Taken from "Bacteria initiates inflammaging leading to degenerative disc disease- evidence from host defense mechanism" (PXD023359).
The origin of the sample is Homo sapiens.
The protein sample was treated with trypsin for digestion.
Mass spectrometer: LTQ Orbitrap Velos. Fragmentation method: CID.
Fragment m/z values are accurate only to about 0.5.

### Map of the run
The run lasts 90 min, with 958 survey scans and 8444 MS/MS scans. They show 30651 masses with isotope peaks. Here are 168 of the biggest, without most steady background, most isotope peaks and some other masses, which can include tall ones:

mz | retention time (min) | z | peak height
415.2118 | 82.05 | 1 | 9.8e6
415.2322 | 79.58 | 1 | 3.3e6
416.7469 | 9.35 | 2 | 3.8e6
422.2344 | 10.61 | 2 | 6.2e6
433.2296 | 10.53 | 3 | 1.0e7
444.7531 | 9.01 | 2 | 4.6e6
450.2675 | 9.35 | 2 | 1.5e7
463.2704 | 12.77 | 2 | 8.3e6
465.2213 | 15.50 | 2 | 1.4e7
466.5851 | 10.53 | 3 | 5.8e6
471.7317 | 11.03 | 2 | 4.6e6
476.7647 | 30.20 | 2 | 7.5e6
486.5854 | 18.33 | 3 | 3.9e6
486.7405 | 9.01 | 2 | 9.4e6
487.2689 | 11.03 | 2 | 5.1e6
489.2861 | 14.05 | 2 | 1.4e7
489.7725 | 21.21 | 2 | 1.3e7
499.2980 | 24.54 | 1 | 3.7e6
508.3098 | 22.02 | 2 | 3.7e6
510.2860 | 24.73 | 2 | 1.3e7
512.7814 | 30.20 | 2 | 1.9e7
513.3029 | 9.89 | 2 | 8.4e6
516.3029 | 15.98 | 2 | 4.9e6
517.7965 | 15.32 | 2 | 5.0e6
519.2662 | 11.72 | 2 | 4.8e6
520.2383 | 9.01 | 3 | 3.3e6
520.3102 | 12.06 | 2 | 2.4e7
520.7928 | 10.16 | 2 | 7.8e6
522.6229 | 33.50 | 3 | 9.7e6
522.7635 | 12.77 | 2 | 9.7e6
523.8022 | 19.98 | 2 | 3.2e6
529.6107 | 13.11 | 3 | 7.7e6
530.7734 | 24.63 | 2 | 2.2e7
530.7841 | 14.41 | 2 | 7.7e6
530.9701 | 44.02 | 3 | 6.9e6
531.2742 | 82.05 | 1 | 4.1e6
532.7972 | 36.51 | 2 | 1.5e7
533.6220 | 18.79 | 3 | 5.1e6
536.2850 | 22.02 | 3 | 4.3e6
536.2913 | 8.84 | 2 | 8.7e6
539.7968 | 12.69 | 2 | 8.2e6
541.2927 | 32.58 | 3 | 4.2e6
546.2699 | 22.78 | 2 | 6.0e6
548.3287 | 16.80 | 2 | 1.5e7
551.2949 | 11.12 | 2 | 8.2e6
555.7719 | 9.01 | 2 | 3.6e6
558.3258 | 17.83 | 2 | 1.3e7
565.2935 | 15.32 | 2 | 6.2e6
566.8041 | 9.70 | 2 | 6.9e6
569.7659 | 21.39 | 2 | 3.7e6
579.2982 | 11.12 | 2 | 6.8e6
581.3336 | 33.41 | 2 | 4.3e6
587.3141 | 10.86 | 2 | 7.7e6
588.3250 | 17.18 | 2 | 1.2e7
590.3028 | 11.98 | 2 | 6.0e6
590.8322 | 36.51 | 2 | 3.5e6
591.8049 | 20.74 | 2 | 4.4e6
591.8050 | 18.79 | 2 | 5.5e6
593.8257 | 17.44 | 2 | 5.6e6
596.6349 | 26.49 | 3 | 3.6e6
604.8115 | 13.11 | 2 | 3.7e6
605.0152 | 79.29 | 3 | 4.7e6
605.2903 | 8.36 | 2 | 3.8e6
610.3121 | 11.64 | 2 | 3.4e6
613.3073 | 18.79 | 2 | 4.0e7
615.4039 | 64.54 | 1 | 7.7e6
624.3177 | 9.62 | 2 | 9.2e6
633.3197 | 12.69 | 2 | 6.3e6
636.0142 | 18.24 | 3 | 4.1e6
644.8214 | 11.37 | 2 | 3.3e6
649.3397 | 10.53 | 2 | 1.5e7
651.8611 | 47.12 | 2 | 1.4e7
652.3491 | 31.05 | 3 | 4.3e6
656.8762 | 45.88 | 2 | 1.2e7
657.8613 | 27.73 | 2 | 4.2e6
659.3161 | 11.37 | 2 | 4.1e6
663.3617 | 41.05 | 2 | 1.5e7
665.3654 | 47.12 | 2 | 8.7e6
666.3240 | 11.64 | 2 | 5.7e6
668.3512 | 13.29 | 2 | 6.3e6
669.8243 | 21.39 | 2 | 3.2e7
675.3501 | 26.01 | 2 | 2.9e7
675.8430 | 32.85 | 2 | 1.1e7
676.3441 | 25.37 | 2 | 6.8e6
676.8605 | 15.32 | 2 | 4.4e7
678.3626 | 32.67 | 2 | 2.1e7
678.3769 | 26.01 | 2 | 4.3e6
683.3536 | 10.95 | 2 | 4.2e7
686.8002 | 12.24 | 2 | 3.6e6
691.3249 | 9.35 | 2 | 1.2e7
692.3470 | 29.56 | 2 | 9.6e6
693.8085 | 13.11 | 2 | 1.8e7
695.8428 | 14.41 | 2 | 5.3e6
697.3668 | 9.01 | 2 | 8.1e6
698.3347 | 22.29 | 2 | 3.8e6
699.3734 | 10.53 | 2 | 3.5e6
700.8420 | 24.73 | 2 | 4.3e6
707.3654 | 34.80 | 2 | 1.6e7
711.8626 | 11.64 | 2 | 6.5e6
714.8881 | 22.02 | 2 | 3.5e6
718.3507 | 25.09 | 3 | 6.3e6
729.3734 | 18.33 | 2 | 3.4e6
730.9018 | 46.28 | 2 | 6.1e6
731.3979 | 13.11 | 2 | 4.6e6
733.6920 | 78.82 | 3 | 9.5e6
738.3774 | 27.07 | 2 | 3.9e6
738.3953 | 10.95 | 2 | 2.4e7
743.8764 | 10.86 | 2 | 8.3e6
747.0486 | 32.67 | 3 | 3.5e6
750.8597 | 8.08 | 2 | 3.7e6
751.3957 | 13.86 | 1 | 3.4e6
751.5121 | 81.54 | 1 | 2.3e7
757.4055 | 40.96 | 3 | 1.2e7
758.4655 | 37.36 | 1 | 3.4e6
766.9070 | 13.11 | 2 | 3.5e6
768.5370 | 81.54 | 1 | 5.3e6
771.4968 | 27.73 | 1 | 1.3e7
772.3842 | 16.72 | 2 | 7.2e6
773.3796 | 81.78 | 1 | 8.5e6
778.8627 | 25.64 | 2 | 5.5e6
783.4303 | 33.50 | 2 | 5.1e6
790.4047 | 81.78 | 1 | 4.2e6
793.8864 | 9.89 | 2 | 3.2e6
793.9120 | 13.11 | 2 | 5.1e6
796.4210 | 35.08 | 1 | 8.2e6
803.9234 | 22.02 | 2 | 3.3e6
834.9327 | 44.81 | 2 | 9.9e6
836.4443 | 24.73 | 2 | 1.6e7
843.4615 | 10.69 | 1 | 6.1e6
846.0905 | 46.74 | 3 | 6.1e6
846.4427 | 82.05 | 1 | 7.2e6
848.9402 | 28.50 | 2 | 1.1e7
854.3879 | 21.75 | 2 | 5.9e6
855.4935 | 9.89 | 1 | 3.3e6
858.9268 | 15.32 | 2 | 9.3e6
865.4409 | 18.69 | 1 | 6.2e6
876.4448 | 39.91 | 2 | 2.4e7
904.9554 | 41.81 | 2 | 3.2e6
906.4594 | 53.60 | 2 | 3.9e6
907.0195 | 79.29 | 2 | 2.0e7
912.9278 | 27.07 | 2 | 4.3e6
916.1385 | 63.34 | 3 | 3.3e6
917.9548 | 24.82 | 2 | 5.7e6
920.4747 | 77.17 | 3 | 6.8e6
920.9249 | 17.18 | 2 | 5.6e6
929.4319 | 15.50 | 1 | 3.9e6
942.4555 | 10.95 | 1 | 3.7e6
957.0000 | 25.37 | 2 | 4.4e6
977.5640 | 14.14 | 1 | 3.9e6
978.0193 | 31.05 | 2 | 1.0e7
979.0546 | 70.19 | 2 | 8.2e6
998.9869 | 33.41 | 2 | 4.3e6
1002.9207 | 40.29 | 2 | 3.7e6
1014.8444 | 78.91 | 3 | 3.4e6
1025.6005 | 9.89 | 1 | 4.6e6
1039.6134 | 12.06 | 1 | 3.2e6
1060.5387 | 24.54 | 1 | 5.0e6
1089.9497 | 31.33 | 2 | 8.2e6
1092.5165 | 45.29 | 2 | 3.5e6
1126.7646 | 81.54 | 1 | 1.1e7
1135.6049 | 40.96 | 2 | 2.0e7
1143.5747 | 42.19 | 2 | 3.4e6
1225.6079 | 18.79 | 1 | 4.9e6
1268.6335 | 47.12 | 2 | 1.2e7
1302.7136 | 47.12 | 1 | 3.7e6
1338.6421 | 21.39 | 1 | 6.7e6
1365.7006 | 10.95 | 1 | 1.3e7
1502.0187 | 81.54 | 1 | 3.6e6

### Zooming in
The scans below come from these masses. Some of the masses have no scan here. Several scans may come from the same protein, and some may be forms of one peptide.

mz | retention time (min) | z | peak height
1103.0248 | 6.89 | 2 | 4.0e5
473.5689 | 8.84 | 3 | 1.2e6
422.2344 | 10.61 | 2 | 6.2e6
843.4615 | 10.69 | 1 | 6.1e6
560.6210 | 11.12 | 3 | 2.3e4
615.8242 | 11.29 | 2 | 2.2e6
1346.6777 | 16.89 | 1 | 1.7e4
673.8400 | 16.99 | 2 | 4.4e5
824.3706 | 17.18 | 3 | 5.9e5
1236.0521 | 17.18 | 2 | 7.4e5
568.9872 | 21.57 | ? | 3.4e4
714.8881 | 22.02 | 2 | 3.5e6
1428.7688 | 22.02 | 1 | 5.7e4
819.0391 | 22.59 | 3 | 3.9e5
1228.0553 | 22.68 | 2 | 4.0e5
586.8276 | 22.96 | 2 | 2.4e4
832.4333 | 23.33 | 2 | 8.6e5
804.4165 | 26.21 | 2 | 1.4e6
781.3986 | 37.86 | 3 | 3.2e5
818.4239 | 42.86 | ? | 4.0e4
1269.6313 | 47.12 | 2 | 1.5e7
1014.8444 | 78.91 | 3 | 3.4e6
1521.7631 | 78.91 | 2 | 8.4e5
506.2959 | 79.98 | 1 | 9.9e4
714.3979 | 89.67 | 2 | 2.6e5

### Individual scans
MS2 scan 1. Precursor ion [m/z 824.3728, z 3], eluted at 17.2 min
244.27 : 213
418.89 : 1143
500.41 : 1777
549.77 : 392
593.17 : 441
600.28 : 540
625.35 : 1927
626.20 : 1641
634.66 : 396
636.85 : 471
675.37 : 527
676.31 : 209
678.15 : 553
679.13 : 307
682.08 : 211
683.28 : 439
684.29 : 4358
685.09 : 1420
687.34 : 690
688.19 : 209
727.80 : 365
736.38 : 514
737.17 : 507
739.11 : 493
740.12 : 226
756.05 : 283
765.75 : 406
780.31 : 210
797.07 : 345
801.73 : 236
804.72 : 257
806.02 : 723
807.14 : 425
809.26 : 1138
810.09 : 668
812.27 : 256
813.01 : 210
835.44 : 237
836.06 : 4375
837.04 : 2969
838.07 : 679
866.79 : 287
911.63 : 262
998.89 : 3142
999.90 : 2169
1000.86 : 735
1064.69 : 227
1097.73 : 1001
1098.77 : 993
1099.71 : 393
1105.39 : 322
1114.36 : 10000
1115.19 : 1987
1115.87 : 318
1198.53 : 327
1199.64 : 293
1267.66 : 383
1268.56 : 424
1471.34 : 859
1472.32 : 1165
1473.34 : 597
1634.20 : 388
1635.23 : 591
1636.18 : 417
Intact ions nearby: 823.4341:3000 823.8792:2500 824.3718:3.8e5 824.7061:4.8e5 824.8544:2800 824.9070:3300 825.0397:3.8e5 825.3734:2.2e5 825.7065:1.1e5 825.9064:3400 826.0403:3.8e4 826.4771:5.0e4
Ions assigned: y2 = 244.27, y6 = 625.35, y8 = 836.06, y8++ = 418.89, y9++ = 500.41, y11++ = 636.85, y14++ = 780.31, b5 = 682.08, b10++ = 600.28, b12 = 1472.32, b14++ = 866.79, b19++ = 1114.36, b12-H2O++ = 727.80, b13-H2O++ = 809.26, b17-H2O++ = 998.89, y8 13C = 837.04, b12 13C = 1473.34
Candidate peptides:
1. VFC[+71.0371]NM[+15.9949]ETGETC[+71.0371]VYPNPANVPK (confidence 0.99)

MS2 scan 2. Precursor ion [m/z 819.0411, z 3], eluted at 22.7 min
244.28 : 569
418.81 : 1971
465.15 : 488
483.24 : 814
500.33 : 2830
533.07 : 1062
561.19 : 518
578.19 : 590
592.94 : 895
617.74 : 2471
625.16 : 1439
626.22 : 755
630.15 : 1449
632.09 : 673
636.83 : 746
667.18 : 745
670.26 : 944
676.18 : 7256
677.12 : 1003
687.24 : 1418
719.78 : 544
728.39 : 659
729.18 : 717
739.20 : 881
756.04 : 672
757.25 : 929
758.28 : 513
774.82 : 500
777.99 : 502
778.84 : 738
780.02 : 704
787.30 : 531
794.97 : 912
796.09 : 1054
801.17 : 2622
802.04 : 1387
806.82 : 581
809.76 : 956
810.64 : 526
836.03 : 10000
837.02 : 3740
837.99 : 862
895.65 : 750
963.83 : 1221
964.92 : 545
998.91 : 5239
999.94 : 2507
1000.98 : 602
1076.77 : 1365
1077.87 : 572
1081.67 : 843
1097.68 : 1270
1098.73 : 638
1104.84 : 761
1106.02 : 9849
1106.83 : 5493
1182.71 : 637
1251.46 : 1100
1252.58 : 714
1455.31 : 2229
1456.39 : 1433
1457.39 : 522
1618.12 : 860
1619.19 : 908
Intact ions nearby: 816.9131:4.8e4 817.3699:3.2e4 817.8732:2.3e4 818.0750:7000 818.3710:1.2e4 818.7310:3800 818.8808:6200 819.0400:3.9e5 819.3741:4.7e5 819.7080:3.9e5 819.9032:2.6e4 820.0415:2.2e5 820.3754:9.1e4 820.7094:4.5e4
Compared with scan 1, this peptide measures about 16.00 Da lighter. The peaks in common include that scan's y6, y8, y8++, y9++ and y11++. Moved by the same mass, divided by the ion's charge: scan 1's b19++ to 1106.02.
Ions assigned: y6 = 625.16, y7 = 739.20, y8 = 836.03, y8++ = 418.81, y9++ = 500.33, y11++ = 636.83, y12++ = 687.24, y16++ = 895.65, y19++ = 1104.84, b6 = 794.97, b19++ = 1106.02, b6-NH3 = 777.99, b11-H2O++ = 670.26, b12-H2O++ = 719.78, b13-H2O++ = 801.17, y6 13C = 626.22, y8 13C = 837.02
Candidate peptides:
1. VFC[+71.0371]NMETGETC[+71.0371]VYPNPANVPK (confidence 0.99)

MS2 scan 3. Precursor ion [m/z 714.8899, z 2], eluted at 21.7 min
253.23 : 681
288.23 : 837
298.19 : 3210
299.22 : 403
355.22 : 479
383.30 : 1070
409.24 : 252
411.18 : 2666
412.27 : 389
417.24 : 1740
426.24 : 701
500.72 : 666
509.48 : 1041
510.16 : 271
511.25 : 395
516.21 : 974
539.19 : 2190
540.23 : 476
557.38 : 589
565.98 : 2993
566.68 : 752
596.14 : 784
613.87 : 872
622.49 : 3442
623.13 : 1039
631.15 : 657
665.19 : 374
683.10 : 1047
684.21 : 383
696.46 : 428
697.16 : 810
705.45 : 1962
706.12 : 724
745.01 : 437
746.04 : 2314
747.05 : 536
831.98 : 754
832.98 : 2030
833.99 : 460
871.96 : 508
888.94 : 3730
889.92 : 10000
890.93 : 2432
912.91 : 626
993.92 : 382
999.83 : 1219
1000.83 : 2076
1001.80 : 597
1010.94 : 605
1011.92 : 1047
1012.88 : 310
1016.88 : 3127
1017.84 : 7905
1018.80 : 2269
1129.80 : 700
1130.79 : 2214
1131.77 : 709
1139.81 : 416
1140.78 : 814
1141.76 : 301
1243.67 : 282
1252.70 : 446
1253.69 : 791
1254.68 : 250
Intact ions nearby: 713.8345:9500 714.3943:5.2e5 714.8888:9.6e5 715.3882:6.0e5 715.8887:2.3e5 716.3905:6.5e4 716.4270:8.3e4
Ions assigned: y2 = 288.23, y3 = 417.24, y4 = 516.21, y5 = 631.15, y9 = 1017.84, y9++ = 509.48, y10 = 1130.79, y10++ = 565.98, y11 = 1243.67, y11++ = 622.49, b3 = 298.19, b4 = 411.18, b5 = 539.19, b11 = 1140.78, b12 = 1253.69, a4 = 383.30, a5 = 511.25, precursor-H2O++ = 705.45, b4 13C = 412.27, b5 13C = 540.23, y9 13C = 1018.80, y10 13C = 1131.77, b11 13C = 1141.76, b12 13C = 1254.68
Candidate peptides:
1. ALLIQGSNDVEIR with an M+1 precursor (confidence 0.70)
2. ALLIQGSN[+0.9840]DVEIR (confidence 0.20)

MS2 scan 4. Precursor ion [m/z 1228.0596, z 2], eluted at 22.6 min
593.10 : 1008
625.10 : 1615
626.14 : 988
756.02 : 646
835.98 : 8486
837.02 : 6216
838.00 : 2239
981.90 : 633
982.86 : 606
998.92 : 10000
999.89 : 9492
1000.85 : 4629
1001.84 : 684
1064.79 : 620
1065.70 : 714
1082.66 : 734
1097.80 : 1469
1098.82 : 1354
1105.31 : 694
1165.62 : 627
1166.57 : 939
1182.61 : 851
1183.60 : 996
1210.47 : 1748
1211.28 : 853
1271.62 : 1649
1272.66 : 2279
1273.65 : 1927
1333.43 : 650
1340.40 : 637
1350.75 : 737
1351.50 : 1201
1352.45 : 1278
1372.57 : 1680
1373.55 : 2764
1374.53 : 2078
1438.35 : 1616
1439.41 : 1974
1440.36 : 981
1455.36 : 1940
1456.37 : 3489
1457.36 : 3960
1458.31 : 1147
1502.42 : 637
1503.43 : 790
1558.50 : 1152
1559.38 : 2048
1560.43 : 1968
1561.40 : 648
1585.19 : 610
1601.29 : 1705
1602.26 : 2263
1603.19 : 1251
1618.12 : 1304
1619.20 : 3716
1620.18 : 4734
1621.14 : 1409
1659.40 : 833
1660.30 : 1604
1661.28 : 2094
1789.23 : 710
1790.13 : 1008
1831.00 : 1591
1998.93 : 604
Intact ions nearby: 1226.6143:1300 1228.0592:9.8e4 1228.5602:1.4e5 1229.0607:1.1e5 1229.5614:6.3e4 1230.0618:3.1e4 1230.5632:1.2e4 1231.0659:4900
Same neutral mass as scan 2, at another charge and at about the same time. Recurring here: scan 2's y6, y8 and y19++.
Ions assigned: y6 = 625.10, y8 = 835.98, y11 = 1272.66, y12 = 1373.55, y13 = 1502.42, y14 = 1559.38, y19++ = 1105.31, b12 = 1456.37, b13 = 1619.20, b11-NH3 = 1340.40, b12-H2O = 1438.35, b12-NH3 = 1439.41, y11 13C = 1273.65, y12 13C = 1374.53, b12-NH3 13C = 1440.36, b12 13C = 1457.36, y14 13C = 1560.43
Candidate peptides:
1. VFC[+71.0371]NMETGETC[+71.0371]VYPNPANVPK (confidence 0.99)

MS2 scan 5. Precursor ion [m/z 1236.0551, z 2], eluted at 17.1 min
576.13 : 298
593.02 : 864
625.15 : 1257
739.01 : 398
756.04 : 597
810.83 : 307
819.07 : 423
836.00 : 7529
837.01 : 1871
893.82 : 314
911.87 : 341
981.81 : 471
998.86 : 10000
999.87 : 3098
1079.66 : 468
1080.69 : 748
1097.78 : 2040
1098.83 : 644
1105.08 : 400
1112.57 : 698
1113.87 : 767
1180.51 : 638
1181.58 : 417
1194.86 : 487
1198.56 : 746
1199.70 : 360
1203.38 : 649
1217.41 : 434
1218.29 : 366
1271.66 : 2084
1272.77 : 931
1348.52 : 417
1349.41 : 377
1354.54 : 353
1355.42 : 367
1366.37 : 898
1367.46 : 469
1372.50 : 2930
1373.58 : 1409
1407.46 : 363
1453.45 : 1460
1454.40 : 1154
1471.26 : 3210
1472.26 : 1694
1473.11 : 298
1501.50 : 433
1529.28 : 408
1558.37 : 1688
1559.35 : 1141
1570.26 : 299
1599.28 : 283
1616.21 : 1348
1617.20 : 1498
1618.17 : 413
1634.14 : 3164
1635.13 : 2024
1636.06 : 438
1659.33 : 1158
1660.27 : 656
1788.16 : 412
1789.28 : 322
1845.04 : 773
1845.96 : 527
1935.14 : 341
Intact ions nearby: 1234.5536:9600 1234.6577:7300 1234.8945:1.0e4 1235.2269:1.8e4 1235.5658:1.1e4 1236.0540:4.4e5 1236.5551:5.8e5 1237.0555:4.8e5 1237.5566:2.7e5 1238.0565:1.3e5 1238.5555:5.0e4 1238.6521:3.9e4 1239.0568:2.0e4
Ions assigned: y6 = 625.15, y8 = 836.00, y8 13C = 837.01
Candidate peptides:
1. VFC[+71.0371]NM[+15.9949]ETGETC[+71.0371]VYPNPANVPK (confidence 0.99)

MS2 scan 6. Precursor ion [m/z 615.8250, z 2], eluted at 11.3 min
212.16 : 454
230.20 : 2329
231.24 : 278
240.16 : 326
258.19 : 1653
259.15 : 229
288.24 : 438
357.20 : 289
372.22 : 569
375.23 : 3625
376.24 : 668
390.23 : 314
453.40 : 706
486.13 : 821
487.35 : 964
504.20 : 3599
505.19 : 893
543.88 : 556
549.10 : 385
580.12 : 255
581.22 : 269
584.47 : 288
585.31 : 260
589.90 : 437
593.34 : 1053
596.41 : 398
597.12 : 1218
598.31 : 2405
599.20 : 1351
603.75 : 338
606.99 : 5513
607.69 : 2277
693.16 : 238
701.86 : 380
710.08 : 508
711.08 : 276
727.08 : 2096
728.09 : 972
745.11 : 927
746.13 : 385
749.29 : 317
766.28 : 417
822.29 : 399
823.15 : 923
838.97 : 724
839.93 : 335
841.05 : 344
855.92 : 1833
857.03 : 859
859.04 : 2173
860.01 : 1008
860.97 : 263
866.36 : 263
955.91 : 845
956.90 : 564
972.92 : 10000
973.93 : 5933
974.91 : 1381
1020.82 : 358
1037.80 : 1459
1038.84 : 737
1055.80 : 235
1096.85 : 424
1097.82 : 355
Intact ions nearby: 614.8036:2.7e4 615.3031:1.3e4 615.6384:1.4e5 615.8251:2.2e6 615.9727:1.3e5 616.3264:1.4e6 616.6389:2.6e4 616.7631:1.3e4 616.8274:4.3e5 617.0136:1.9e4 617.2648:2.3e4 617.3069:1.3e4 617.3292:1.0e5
Ions assigned: y3 = 375.23, y4 = 504.20, y6 = 745.11, y8++ = 487.35, b2 = 258.19, b3 = 372.22, b4 = 486.13, b6 = 727.08, y3-H2O = 357.20, b2-H2O = 240.16, b5-NH3 = 597.12, b6-NH3 = 710.08, a2 = 230.20, precursor-H2O++ = 606.99, y3 13C = 376.24, y4 13C = 505.19, b6-NH3 13C = 711.08, b6 13C = 728.09, y6 13C = 746.13
Candidate peptides:
1. [+57.0215]-SLNNQIESIR (confidence 0.80)
2. something unlisted (confidence 0.20)

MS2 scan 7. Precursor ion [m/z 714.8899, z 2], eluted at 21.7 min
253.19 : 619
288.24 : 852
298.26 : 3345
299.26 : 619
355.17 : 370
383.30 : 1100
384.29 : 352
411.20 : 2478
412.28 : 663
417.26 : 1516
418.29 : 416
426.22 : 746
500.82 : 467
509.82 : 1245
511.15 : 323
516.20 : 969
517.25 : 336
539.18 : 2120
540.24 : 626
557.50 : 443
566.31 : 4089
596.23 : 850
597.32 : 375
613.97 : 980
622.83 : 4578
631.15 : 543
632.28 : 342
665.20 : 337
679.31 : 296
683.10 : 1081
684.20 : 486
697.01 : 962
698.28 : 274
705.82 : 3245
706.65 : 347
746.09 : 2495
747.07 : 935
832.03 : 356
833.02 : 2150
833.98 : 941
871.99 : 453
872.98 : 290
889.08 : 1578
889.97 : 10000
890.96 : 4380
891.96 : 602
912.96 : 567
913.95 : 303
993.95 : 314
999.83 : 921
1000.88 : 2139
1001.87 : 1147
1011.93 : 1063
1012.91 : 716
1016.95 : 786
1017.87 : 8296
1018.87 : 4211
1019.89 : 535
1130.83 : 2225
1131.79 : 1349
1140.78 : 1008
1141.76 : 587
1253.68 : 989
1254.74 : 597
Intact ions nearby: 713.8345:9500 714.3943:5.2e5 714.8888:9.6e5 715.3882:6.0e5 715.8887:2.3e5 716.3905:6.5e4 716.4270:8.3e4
Ions assigned: y2 = 288.24, y4 = 516.20, y5 = 631.15, y6 = 746.09, y8 = 889.97, y9++ = 509.82, y10++ = 566.31, y11++ = 622.83, y12++ = 679.31, b3 = 298.26, b4 = 411.20, b5 = 539.18, b6 = 596.23, b7 = 683.10, b7-H2O = 665.20, a4 = 383.30, a5 = 511.15, y3 or y7++ = 417.26, precursor-H2O++ = 705.82, b4 13C = 412.28, y4 13C = 517.25, b5 13C = 540.24, b6 13C = 597.32, b7 13C = 684.20, y6 13C = 747.07, y8 13C = 890.96
Candidate peptides:
1. ALLIQGSN[+0.9840]DVEIR (confidence 0.90)

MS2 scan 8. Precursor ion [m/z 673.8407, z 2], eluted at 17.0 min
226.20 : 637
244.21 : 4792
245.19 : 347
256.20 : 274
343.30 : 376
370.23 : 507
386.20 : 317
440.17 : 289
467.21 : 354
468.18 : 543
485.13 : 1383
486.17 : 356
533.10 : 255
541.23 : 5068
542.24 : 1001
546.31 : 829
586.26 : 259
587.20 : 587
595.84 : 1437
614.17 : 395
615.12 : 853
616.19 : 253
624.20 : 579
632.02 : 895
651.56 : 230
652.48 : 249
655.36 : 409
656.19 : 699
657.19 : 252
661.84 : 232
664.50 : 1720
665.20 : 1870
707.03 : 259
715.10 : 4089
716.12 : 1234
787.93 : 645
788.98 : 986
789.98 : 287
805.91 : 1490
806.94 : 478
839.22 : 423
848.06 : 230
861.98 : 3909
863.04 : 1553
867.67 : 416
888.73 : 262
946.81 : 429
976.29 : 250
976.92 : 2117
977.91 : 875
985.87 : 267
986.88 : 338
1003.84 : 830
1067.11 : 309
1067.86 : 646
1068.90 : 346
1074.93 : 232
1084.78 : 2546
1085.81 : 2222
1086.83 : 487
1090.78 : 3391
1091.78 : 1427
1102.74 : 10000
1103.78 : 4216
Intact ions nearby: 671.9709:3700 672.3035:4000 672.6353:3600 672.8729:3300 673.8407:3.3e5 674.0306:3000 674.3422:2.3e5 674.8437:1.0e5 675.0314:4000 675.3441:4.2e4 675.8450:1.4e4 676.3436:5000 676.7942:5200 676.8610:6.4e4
Ions assigned: y2 = 244.21, y3 = 343.30, y5 = 541.23, y6 = 715.10, y7 = 861.98, y9++ = 546.31, y10++ = 595.84, y11++ = 624.20, b3 = 256.20, b4 = 370.23, b5 = 485.13, b6 = 632.02, b5-H2O = 467.21, b5-NH3 = 468.18, b6-H2O = 614.17, b6-NH3 or y11-H2O++ = 615.12, precursor-H2O++ = 664.50, b5 13C = 486.17, y5 13C = 542.24, y6 13C = 716.12, y7 13C = 863.04
Candidate peptides:
1. VGVNDFC[+71.0371]PTVPK (confidence 0.99)

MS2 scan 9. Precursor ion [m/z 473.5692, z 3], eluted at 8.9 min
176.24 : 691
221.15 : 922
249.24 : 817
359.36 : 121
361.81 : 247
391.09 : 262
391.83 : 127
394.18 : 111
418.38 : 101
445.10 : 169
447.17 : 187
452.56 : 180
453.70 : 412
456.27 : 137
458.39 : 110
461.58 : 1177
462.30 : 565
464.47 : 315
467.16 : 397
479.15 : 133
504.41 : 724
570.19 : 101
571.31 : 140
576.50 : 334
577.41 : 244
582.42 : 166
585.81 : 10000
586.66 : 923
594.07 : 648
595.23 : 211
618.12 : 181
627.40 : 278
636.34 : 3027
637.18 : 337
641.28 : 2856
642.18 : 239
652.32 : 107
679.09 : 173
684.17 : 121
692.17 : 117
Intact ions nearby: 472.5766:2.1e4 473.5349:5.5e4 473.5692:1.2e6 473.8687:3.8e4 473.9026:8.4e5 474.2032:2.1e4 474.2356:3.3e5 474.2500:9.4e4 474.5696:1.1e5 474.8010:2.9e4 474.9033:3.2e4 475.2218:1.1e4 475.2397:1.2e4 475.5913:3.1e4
Ions assigned: y5 = 594.07, y6++ = 361.81, y8++ = 453.70, y9++ = 504.41, y10++ = 585.81, y10+++ = 391.09, y11++ = 636.34, b2 = 249.24, y11-H2O++ = 627.40, a2 = 221.15, y5 13C = 595.23
Candidate peptides:
1. FTYTALKDGC[+71.0371]TK (confidence 0.99)

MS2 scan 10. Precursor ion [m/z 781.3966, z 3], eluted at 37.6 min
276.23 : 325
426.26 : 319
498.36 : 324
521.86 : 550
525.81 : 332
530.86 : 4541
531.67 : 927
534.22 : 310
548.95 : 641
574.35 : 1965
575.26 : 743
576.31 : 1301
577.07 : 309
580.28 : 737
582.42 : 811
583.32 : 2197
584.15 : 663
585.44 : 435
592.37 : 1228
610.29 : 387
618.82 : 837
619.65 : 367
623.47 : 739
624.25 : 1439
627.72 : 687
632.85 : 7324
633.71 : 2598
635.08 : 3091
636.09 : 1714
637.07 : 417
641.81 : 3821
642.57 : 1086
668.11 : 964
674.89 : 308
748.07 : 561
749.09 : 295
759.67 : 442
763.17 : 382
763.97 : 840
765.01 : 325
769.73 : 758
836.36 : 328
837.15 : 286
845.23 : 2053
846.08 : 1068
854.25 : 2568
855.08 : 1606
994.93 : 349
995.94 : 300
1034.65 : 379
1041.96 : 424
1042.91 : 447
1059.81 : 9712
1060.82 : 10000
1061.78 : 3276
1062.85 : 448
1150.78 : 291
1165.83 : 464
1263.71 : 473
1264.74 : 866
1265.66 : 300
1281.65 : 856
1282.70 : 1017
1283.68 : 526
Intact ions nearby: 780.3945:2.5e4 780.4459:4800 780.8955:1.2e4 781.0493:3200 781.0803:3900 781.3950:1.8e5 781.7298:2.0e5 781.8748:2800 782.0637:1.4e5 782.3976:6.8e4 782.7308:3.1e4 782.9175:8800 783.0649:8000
Ions assigned: y2 = 276.23, y5 = 635.08, y9 = 1060.82, y9++ = 530.86, y11++ = 624.25, y14++ = 759.67, b9++ = 498.36, b10++ = 548.95, b11++ = 592.37, b12 = 1282.70, b12++ = 641.81, b11-H2O++ = 583.32, b12-H2O = 1264.74, b12-H2O++ = 632.85, y9 13C = 1061.78, b12-H2O 13C = 1265.66, b12 13C = 1283.68
Candidate peptides:
1. VVHC[+71.0371]SDLGLTSVPTNIPFDTR (confidence 0.90)

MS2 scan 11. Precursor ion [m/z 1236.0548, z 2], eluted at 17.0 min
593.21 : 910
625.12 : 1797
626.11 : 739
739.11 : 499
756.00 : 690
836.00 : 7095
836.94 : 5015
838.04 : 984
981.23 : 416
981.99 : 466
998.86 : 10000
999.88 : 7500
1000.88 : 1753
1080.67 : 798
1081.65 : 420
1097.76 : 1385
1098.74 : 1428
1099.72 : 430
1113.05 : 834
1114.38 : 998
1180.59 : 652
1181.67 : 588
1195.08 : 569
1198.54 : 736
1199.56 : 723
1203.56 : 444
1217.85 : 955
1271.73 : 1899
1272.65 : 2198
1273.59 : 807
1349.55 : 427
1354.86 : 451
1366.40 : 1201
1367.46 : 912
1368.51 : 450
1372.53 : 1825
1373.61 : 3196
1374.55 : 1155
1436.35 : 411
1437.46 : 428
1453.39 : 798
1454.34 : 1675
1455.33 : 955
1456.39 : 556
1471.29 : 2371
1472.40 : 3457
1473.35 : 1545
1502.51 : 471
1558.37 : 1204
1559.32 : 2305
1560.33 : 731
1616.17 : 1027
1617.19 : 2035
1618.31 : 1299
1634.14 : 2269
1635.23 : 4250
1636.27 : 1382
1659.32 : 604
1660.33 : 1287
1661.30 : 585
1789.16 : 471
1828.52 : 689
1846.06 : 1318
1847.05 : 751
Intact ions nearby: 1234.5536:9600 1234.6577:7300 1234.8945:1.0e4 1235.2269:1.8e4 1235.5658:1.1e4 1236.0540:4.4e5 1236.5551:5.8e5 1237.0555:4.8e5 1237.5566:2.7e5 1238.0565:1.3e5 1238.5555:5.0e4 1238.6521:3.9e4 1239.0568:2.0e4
Compared with scan 4, the neutral mass is about 15.99 Da heavier. Shared peaks include scan 4's y6, y11, y12 and y13. Shifted by that mass, divided by the ion's charge: that scan's b12 to 1472.40, y19++ to 1113.05.
Ions assigned: y6 = 625.12, y7 = 739.11, y10 = 1098.74, y11 = 1272.65, y12 = 1373.61, y13 = 1502.51, y19++ = 1113.05, b12 = 1472.40, b12-H2O = 1454.34, b15-H2O = 1828.52, y6 13C = 626.11, y10 13C = 1099.72, y11 13C = 1273.59, y12 13C = 1374.55, b12-H2O 13C = 1455.33, b12 13C = 1473.35
Candidate peptides:
1. VFC[+71.0371]NM[+15.9949]ETGETC[+71.0371]VYPNPANVPK (confidence 0.99)

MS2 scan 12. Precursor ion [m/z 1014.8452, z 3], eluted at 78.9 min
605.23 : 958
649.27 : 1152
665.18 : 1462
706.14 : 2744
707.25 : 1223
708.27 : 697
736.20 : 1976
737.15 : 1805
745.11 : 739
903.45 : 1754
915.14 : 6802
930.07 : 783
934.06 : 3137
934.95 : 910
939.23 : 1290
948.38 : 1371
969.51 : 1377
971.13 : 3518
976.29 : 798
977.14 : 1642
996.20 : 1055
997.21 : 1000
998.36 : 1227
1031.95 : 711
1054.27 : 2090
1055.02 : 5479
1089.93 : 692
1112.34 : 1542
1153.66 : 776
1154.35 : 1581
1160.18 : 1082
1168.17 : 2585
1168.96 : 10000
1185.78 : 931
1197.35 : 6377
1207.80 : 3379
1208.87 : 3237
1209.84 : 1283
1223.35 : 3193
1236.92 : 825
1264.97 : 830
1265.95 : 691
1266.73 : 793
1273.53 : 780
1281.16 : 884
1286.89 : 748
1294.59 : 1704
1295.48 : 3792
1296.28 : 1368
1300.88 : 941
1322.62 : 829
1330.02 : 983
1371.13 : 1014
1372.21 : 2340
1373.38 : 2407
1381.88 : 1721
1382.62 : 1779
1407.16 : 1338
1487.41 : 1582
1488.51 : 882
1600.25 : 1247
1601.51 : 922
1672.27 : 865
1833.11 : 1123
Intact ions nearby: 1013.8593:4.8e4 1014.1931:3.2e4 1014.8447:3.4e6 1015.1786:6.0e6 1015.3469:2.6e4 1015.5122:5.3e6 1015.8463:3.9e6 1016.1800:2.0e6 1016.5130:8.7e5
Ions assigned: y5 = 649.27, y6 = 706.14, y8 = 934.06, b6 = 665.18, b7 = 736.20, b13 = 1322.62, b17++ = 903.45, b18++ = 977.14, b20++ = 1055.02, b21++ = 1112.34, b22++ = 1168.96, b23++ = 1197.35, b25++ = 1295.48, b26++ = 1382.62, b22-H2O++ = 1160.18, b24-H2O++ or y23-H2O++ = 1236.92, a13 or y24-H2O++ = 1294.59, y6 13C = 707.25, y8 13C = 934.95
Candidate peptides:
1. LPIIDIAPM[+15.9949]DIGGPEQEFGVDIGPVC[+71.0371]FL (confidence 0.90)

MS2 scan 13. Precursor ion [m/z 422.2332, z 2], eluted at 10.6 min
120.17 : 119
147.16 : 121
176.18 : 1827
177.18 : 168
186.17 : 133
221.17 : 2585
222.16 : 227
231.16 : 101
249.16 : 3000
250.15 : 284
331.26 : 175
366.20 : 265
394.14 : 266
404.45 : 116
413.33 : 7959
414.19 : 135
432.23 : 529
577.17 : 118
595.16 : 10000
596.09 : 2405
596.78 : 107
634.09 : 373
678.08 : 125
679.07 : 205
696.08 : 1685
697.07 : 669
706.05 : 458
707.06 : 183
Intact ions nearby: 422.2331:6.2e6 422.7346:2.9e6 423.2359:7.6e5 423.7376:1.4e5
Ions assigned: y4 = 432.23, y5 = 595.16, y6 = 696.08, b2 = 249.16, b3-H2O = 394.14, a2 = 221.17, precursor-H2O++ = 413.33, y5 13C = 596.09, y6 13C = 697.07
Candidate peptides:
1. FTYTALK (confidence 0.99)

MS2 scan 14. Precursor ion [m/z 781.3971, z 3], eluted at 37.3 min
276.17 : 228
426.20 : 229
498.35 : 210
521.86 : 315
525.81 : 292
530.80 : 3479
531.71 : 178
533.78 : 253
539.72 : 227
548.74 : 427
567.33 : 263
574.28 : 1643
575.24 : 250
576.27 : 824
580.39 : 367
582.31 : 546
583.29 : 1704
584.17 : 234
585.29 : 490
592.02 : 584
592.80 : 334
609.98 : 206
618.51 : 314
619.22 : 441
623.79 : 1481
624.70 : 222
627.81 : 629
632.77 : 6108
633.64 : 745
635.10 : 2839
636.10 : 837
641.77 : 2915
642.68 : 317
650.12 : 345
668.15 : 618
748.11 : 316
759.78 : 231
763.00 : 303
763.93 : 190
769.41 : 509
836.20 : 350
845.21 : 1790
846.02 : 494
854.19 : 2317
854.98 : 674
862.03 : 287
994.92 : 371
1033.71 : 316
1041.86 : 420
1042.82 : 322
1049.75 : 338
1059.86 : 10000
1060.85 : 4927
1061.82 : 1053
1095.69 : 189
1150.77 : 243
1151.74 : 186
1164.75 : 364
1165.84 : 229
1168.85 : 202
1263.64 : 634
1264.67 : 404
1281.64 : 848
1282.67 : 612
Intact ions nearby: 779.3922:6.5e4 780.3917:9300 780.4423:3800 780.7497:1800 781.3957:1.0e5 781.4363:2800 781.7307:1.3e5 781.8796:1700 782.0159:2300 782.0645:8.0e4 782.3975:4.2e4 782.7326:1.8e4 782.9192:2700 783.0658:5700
Same precursor as scan 10 and at about the same time. The peaks in common include that scan's b12++, y2, y5, y9++ and y11++.
Ions assigned: y2 = 276.17, y5 = 635.10, y9++ = 530.80, y10++ = 580.39, y11++ = 623.79, b12++ = 641.77, b11-H2O++ = 583.29, b12-H2O++ = 632.77, b16++ or a8 = 854.19, y5 13C = 636.10
Candidate peptides:
1. VVHC[+71.0371]SDLGLTSVPTNIPFDTR (confidence 0.90)

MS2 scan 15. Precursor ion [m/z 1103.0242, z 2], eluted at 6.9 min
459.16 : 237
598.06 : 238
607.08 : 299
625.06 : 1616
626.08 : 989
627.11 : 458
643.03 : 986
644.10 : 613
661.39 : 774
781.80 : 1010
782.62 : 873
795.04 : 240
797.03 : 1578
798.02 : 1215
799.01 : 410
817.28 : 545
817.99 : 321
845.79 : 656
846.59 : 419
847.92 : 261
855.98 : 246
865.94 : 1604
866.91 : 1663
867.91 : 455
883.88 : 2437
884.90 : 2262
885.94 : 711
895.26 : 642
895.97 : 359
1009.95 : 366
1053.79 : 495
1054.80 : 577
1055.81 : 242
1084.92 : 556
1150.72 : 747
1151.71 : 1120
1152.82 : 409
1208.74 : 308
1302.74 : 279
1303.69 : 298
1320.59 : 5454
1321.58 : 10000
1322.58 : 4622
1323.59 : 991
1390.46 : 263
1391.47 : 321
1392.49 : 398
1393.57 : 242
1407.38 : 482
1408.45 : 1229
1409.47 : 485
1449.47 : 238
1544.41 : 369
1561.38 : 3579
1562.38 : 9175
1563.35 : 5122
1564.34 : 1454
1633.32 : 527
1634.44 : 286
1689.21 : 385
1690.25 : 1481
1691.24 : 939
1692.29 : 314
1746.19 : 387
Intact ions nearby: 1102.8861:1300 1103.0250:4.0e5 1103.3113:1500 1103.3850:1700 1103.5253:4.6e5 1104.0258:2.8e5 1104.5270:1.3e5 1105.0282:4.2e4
Ions assigned: y5 = 459.16, y14 = 1208.74, y15 = 1321.58, y15++ = 661.39, y18 = 1562.38, y18++ = 781.80, y19++ = 817.28, y20++ = 845.79, y24++ = 1009.95, b8 = 643.03, b17 = 1408.45, b8-H2O = 625.06, b17-H2O = 1390.46, y13 or b14 = 1151.71, y15 13C = 1322.58, b17 13C = 1409.47, y18 13C = 1563.35
Candidate peptides:
1. GETGAVGAP[+15.9949]GAP[+15.9949]GPP[+15.9949]GSP[+15.9949]GPAGPTGK (confidence 0.60)
2. GETGAVGAP[+15.9949]GAP[+15.9949]GP[+15.9949]PGSP[+15.9949]GPAGPTGK (confidence 0.10)
3. something unlisted (confidence 0.30)

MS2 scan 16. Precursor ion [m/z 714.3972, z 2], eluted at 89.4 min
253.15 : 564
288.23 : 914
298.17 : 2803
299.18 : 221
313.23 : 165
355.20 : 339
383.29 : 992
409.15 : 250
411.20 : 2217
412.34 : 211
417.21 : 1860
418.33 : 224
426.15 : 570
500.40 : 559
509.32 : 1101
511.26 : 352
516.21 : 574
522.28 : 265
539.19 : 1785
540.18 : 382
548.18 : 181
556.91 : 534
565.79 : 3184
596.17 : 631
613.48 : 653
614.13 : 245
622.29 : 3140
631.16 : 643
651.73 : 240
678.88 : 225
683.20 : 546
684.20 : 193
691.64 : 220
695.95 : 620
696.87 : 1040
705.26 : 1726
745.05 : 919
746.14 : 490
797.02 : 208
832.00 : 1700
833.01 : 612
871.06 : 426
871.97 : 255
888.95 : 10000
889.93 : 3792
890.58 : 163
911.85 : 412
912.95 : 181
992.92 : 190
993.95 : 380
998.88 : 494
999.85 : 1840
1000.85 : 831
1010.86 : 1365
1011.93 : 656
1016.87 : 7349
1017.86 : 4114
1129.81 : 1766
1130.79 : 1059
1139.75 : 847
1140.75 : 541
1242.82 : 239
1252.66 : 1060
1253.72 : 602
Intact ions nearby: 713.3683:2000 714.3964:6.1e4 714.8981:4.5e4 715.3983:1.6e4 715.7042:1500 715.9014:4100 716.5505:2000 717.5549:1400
Compared with scan 7, this peptide measures about 0.99 Da lighter. The peaks in common include scan 7's b5, b6, b7, y2, y4, y5, y9++ and y12++.
Ions assigned: y2 = 288.23, y3 = 417.21, y4 = 516.21, y5 = 631.16, y9++ = 509.32, y10++ = 565.79, y11++ = 622.29, y12++ = 678.88, b3 = 298.17, b4 = 411.20, b5 = 539.19, b6 = 596.17, b7 = 683.20, b5-NH3 = 522.28, a4 = 383.29, a5 = 511.26, precursor-H2O++ = 705.26, b4 13C = 412.34, y3 13C = 418.33, b5 13C = 540.18, b7 13C = 684.20
Candidate peptides:
1. ALLIQGSNDVEIR (confidence 0.99)

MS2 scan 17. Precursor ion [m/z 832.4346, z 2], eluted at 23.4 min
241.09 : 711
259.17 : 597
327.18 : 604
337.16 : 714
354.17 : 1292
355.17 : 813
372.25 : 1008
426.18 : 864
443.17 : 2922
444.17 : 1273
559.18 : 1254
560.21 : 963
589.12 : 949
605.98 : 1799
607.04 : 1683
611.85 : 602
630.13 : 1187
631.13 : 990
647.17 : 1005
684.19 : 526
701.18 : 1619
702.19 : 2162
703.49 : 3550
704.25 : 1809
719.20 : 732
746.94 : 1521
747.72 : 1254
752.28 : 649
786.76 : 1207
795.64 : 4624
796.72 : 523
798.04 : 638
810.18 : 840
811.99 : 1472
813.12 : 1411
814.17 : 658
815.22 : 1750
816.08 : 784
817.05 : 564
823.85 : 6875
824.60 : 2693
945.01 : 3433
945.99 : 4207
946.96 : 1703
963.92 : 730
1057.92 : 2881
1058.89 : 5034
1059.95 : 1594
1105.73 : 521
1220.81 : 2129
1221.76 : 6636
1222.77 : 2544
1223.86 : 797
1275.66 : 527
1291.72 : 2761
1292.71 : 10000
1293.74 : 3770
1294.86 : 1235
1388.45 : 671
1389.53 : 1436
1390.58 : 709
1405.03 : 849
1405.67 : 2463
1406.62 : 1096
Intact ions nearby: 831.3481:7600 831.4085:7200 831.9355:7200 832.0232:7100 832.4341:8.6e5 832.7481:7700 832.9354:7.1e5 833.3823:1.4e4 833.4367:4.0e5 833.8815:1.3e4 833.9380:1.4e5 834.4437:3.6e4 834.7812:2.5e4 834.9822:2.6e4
Ions assigned: y5 = 559.18, y6 = 630.13, y10 = 1058.89, y11 = 1221.76, y12 = 1292.71, y12++ = 647.17, y13 = 1405.67, y13++ = 703.49, y14++ = 746.94, b2 = 259.17, b3 = 372.25, b4 = 443.17, b6 = 719.20, b13 = 1389.53, y12-NH3 = 1275.66, b2-H2O = 241.09, b3-H2O = 354.17, b4-NH3 = 426.18, b5-NH3 = 589.12, b6-NH3 = 702.19, b6-H2O or y7 = 701.18, precursor-H2O++ = 823.85, y10 13C = 1059.95, y11 13C = 1222.77, y12 13C = 1293.74, b13 13C = 1390.58, y13 13C = 1406.62
Candidate peptides:
1. [+57.0215]-NSIAYLDEAAGNLKK (confidence 0.75)
2. something unlisted (confidence 0.25)

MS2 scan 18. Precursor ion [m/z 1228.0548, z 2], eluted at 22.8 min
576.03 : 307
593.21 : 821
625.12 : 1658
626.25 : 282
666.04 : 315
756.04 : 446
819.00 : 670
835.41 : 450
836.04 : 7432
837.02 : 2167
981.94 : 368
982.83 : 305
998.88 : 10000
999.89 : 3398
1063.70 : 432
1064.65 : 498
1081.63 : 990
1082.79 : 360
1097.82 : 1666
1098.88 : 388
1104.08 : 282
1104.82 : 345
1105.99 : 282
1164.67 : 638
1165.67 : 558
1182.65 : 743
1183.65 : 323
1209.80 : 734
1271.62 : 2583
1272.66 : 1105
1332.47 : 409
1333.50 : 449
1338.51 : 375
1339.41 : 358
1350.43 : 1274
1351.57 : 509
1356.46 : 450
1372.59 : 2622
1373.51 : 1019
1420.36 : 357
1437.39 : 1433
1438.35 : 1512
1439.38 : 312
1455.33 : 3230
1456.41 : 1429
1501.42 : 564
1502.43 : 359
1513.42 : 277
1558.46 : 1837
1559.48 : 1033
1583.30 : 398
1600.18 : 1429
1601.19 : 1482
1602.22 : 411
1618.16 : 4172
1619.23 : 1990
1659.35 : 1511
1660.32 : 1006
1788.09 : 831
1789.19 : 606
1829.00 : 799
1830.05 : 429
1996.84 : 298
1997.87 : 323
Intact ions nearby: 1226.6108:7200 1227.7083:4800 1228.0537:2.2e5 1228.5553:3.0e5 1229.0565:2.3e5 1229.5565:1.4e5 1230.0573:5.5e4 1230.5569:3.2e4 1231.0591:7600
Same neutral mass as scan 2, at another charge and at about the same time. The peaks in common include scan 2's y6, y8 and y19++.
Ions assigned: y6 = 625.12, y8 = 836.04, y19++ = 1104.82, b5 = 666.04, y12-NH3 = 1356.46, b12-H2O = 1438.35, y6 13C = 626.25, y8 13C = 837.02
Candidate peptides:
1. VFC[+71.0371]NMETGETC[+71.0371]VYPNPANVPK (confidence 0.99)

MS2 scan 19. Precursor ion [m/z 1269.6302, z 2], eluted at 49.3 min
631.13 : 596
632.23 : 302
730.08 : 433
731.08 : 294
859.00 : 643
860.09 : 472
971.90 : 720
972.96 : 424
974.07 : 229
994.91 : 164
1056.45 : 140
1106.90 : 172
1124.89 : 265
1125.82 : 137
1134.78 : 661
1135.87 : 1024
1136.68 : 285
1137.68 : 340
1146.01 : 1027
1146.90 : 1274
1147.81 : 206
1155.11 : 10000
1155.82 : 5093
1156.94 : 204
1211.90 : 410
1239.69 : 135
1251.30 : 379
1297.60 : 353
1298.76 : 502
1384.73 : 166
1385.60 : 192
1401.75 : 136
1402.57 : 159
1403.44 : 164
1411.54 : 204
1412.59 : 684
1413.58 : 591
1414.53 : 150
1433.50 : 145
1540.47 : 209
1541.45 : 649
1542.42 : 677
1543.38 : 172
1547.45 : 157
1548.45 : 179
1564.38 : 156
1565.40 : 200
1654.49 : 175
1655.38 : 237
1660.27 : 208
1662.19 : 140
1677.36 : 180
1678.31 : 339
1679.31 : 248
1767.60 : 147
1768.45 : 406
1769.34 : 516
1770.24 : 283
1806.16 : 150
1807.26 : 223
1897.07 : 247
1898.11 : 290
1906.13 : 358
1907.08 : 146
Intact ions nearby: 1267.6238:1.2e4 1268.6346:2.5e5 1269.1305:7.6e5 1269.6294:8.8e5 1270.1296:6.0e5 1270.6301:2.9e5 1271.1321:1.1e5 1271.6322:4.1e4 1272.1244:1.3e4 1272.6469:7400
Ions assigned: y6 = 730.08, y14 = 1678.31, y18++ = 1134.78, y14-H2O = 1660.27, y14 13C = 1679.31
Candidate peptides:
1. LGVLYWKLDADKYENDPELEK (confidence 0.40)
2. GSVRIEKNNELC[+71.0371]YLATIDWSR (confidence 0.15)
3. something unlisted (confidence 0.45)

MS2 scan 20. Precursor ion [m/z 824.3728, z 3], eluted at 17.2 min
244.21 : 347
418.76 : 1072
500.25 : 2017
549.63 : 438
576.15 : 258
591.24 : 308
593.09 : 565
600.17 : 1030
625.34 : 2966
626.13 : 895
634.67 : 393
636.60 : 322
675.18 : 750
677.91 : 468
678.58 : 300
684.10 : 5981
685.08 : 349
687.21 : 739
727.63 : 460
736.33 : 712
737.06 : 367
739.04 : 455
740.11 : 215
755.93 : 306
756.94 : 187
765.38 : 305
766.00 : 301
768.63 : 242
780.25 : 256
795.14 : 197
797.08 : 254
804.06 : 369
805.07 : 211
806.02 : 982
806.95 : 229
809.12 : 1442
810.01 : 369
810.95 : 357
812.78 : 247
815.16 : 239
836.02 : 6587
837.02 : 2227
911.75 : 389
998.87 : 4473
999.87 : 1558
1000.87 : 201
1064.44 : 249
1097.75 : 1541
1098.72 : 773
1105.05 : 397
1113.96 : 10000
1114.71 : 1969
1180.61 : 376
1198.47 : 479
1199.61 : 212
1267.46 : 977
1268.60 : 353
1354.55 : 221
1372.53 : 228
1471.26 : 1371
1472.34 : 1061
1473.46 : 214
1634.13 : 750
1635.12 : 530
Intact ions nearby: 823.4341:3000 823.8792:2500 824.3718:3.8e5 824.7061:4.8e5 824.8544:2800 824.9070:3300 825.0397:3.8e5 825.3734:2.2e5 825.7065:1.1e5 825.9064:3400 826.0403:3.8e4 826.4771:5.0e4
The same precursor as scan 1 and at about the same time. The peaks in common include that scan's b10++, b19++, y2, y6, y8++ and y9++.
Ions assigned: y2 = 244.21, y6 = 625.34, y8++ = 418.76, y9++ = 500.25, b10++ = 600.17, b12++ = 737.06, b19++ = 1114.71, b10-H2O++ = 591.24, b17-H2O++ = 998.87
Candidate peptides:
1. VFC[+71.0371]NM[+15.9949]ETGETC[+71.0371]VYPNPANVPK (confidence 0.99)

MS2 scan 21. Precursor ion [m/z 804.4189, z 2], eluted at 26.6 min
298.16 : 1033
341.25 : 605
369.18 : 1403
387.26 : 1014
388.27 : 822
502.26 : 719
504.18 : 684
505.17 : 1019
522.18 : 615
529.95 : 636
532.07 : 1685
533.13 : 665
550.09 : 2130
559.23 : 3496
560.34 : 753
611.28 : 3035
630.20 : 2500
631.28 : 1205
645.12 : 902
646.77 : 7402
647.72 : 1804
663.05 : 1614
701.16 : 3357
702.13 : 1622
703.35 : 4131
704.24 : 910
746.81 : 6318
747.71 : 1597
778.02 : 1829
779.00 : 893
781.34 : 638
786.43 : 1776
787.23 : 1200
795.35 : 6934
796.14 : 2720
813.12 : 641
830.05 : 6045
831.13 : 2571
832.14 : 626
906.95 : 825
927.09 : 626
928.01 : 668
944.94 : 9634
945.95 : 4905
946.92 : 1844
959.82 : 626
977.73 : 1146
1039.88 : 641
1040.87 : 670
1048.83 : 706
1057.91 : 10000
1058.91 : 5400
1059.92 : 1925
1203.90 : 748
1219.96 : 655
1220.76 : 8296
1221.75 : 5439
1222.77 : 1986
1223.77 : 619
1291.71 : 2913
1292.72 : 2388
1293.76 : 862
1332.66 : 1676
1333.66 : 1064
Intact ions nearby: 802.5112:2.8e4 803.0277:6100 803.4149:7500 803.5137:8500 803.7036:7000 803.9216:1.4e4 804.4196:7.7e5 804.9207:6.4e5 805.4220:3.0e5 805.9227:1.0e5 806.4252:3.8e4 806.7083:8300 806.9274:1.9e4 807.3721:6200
Ions assigned: y4 = 502.26, y5 = 559.23, y6 = 630.20, y7 = 701.16, y8 = 830.05, y10++ = 529.95, y11++ = 611.28, y12++ = 646.77, y13++ = 703.35, y14++ = 746.81, b4 = 387.26, b5 = 550.09, b6 = 663.05, b7 = 778.02, b3-H2O = 298.16, b4-H2O = 369.18, b5-H2O = 532.07, b6-H2O = 645.12, a5 = 522.18, precursor-H2O++ = 795.35, y5 13C = 560.34, y6 13C = 631.28, y7 13C = 702.13, b7 13C = 779.00, y8 13C = 831.13
Candidate peptides:
1. N[+0.9840]SIAYLDEAAGNLKK (confidence 0.98)

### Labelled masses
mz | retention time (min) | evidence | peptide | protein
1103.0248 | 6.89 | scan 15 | GETGAVGAP[+15.9949]GAP[+15.9949]GPP[+15.9949]GSP[+15.9949]GPAGPTGK (uncertain) | COL2A1, if the peptide is right
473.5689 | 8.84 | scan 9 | FTYTALKDGC[+71.0371]TK | COL2A1
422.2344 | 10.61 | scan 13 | FTYTALK | COL2A1
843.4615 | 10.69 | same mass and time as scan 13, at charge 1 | FTYTALK | COL2A1
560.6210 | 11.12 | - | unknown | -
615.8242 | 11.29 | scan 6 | [+57.0215]-SLNNQIESIR (uncertain) | COL2A1, if the peptide is right
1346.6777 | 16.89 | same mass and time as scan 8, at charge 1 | VGVNDFC[+71.0371]PTVPK | ASPN
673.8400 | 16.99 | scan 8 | VGVNDFC[+71.0371]PTVPK | ASPN
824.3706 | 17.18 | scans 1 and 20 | VFC[+71.0371]NM[+15.9949]ETGETC[+71.0371]VYPNPANVPK | COL2A1
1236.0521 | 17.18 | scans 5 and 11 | VFC[+71.0371]NM[+15.9949]ETGETC[+71.0371]VYPNPANVPK | COL2A1
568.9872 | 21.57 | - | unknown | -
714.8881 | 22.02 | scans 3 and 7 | ALLIQGSN[+0.9840]DVEIR | COL2A1
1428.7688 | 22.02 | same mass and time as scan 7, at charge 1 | ALLIQGSN[+0.9840]DVEIR | COL2A1
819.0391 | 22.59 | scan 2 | VFC[+71.0371]NMETGETC[+71.0371]VYPNPANVPK | COL2A1
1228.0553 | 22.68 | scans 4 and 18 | VFC[+71.0371]NMETGETC[+71.0371]VYPNPANVPK | COL2A1
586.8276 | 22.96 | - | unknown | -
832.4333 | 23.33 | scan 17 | [+57.0215]-NSIAYLDEAAGNLKK (uncertain) | COL2A1, if the peptide is right
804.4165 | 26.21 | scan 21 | N[+0.9840]SIAYLDEAAGNLKK | COL2A1
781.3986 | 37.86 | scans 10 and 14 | VVHC[+71.0371]SDLGLTSVPTNIPFDTR | ASPN
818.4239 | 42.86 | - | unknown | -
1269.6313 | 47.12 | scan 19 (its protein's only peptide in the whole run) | LGVLYWKLDADKYENDPELEK (only a guess) | ADI1, if the peptide is right (rests on one peptide)
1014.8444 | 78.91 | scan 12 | LPIIDIAPM[+15.9949]DIGGPEQEFGVDIGPVC[+71.0371]FL | COL2A1
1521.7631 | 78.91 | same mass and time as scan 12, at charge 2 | LPIIDIAPM[+15.9949]DIGGPEQEFGVDIGPVC[+71.0371]FL | COL2A1
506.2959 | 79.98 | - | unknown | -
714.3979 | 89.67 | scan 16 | ALLIQGSNDVEIR | COL2A1

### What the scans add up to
- Scans 1, 2, 3, 4, 5, 7, 9, 11, 12, 13, 16, 18, 20 and 21: 6 peptides of Collagen alpha-1(II) chain (COL2A1, P02458). These scans cover residues 1313-1333, 1395-1422, 1429-1440 and 1460-1487 of its 1487 residues. Scans 6, 15 and 17 may belong here too.
- Scans 8, 10 and 14: 2 peptides of Asporin (ASPN, Q9BXN1). These scans cover residues 85-105 and 327-338 of its 380 residues.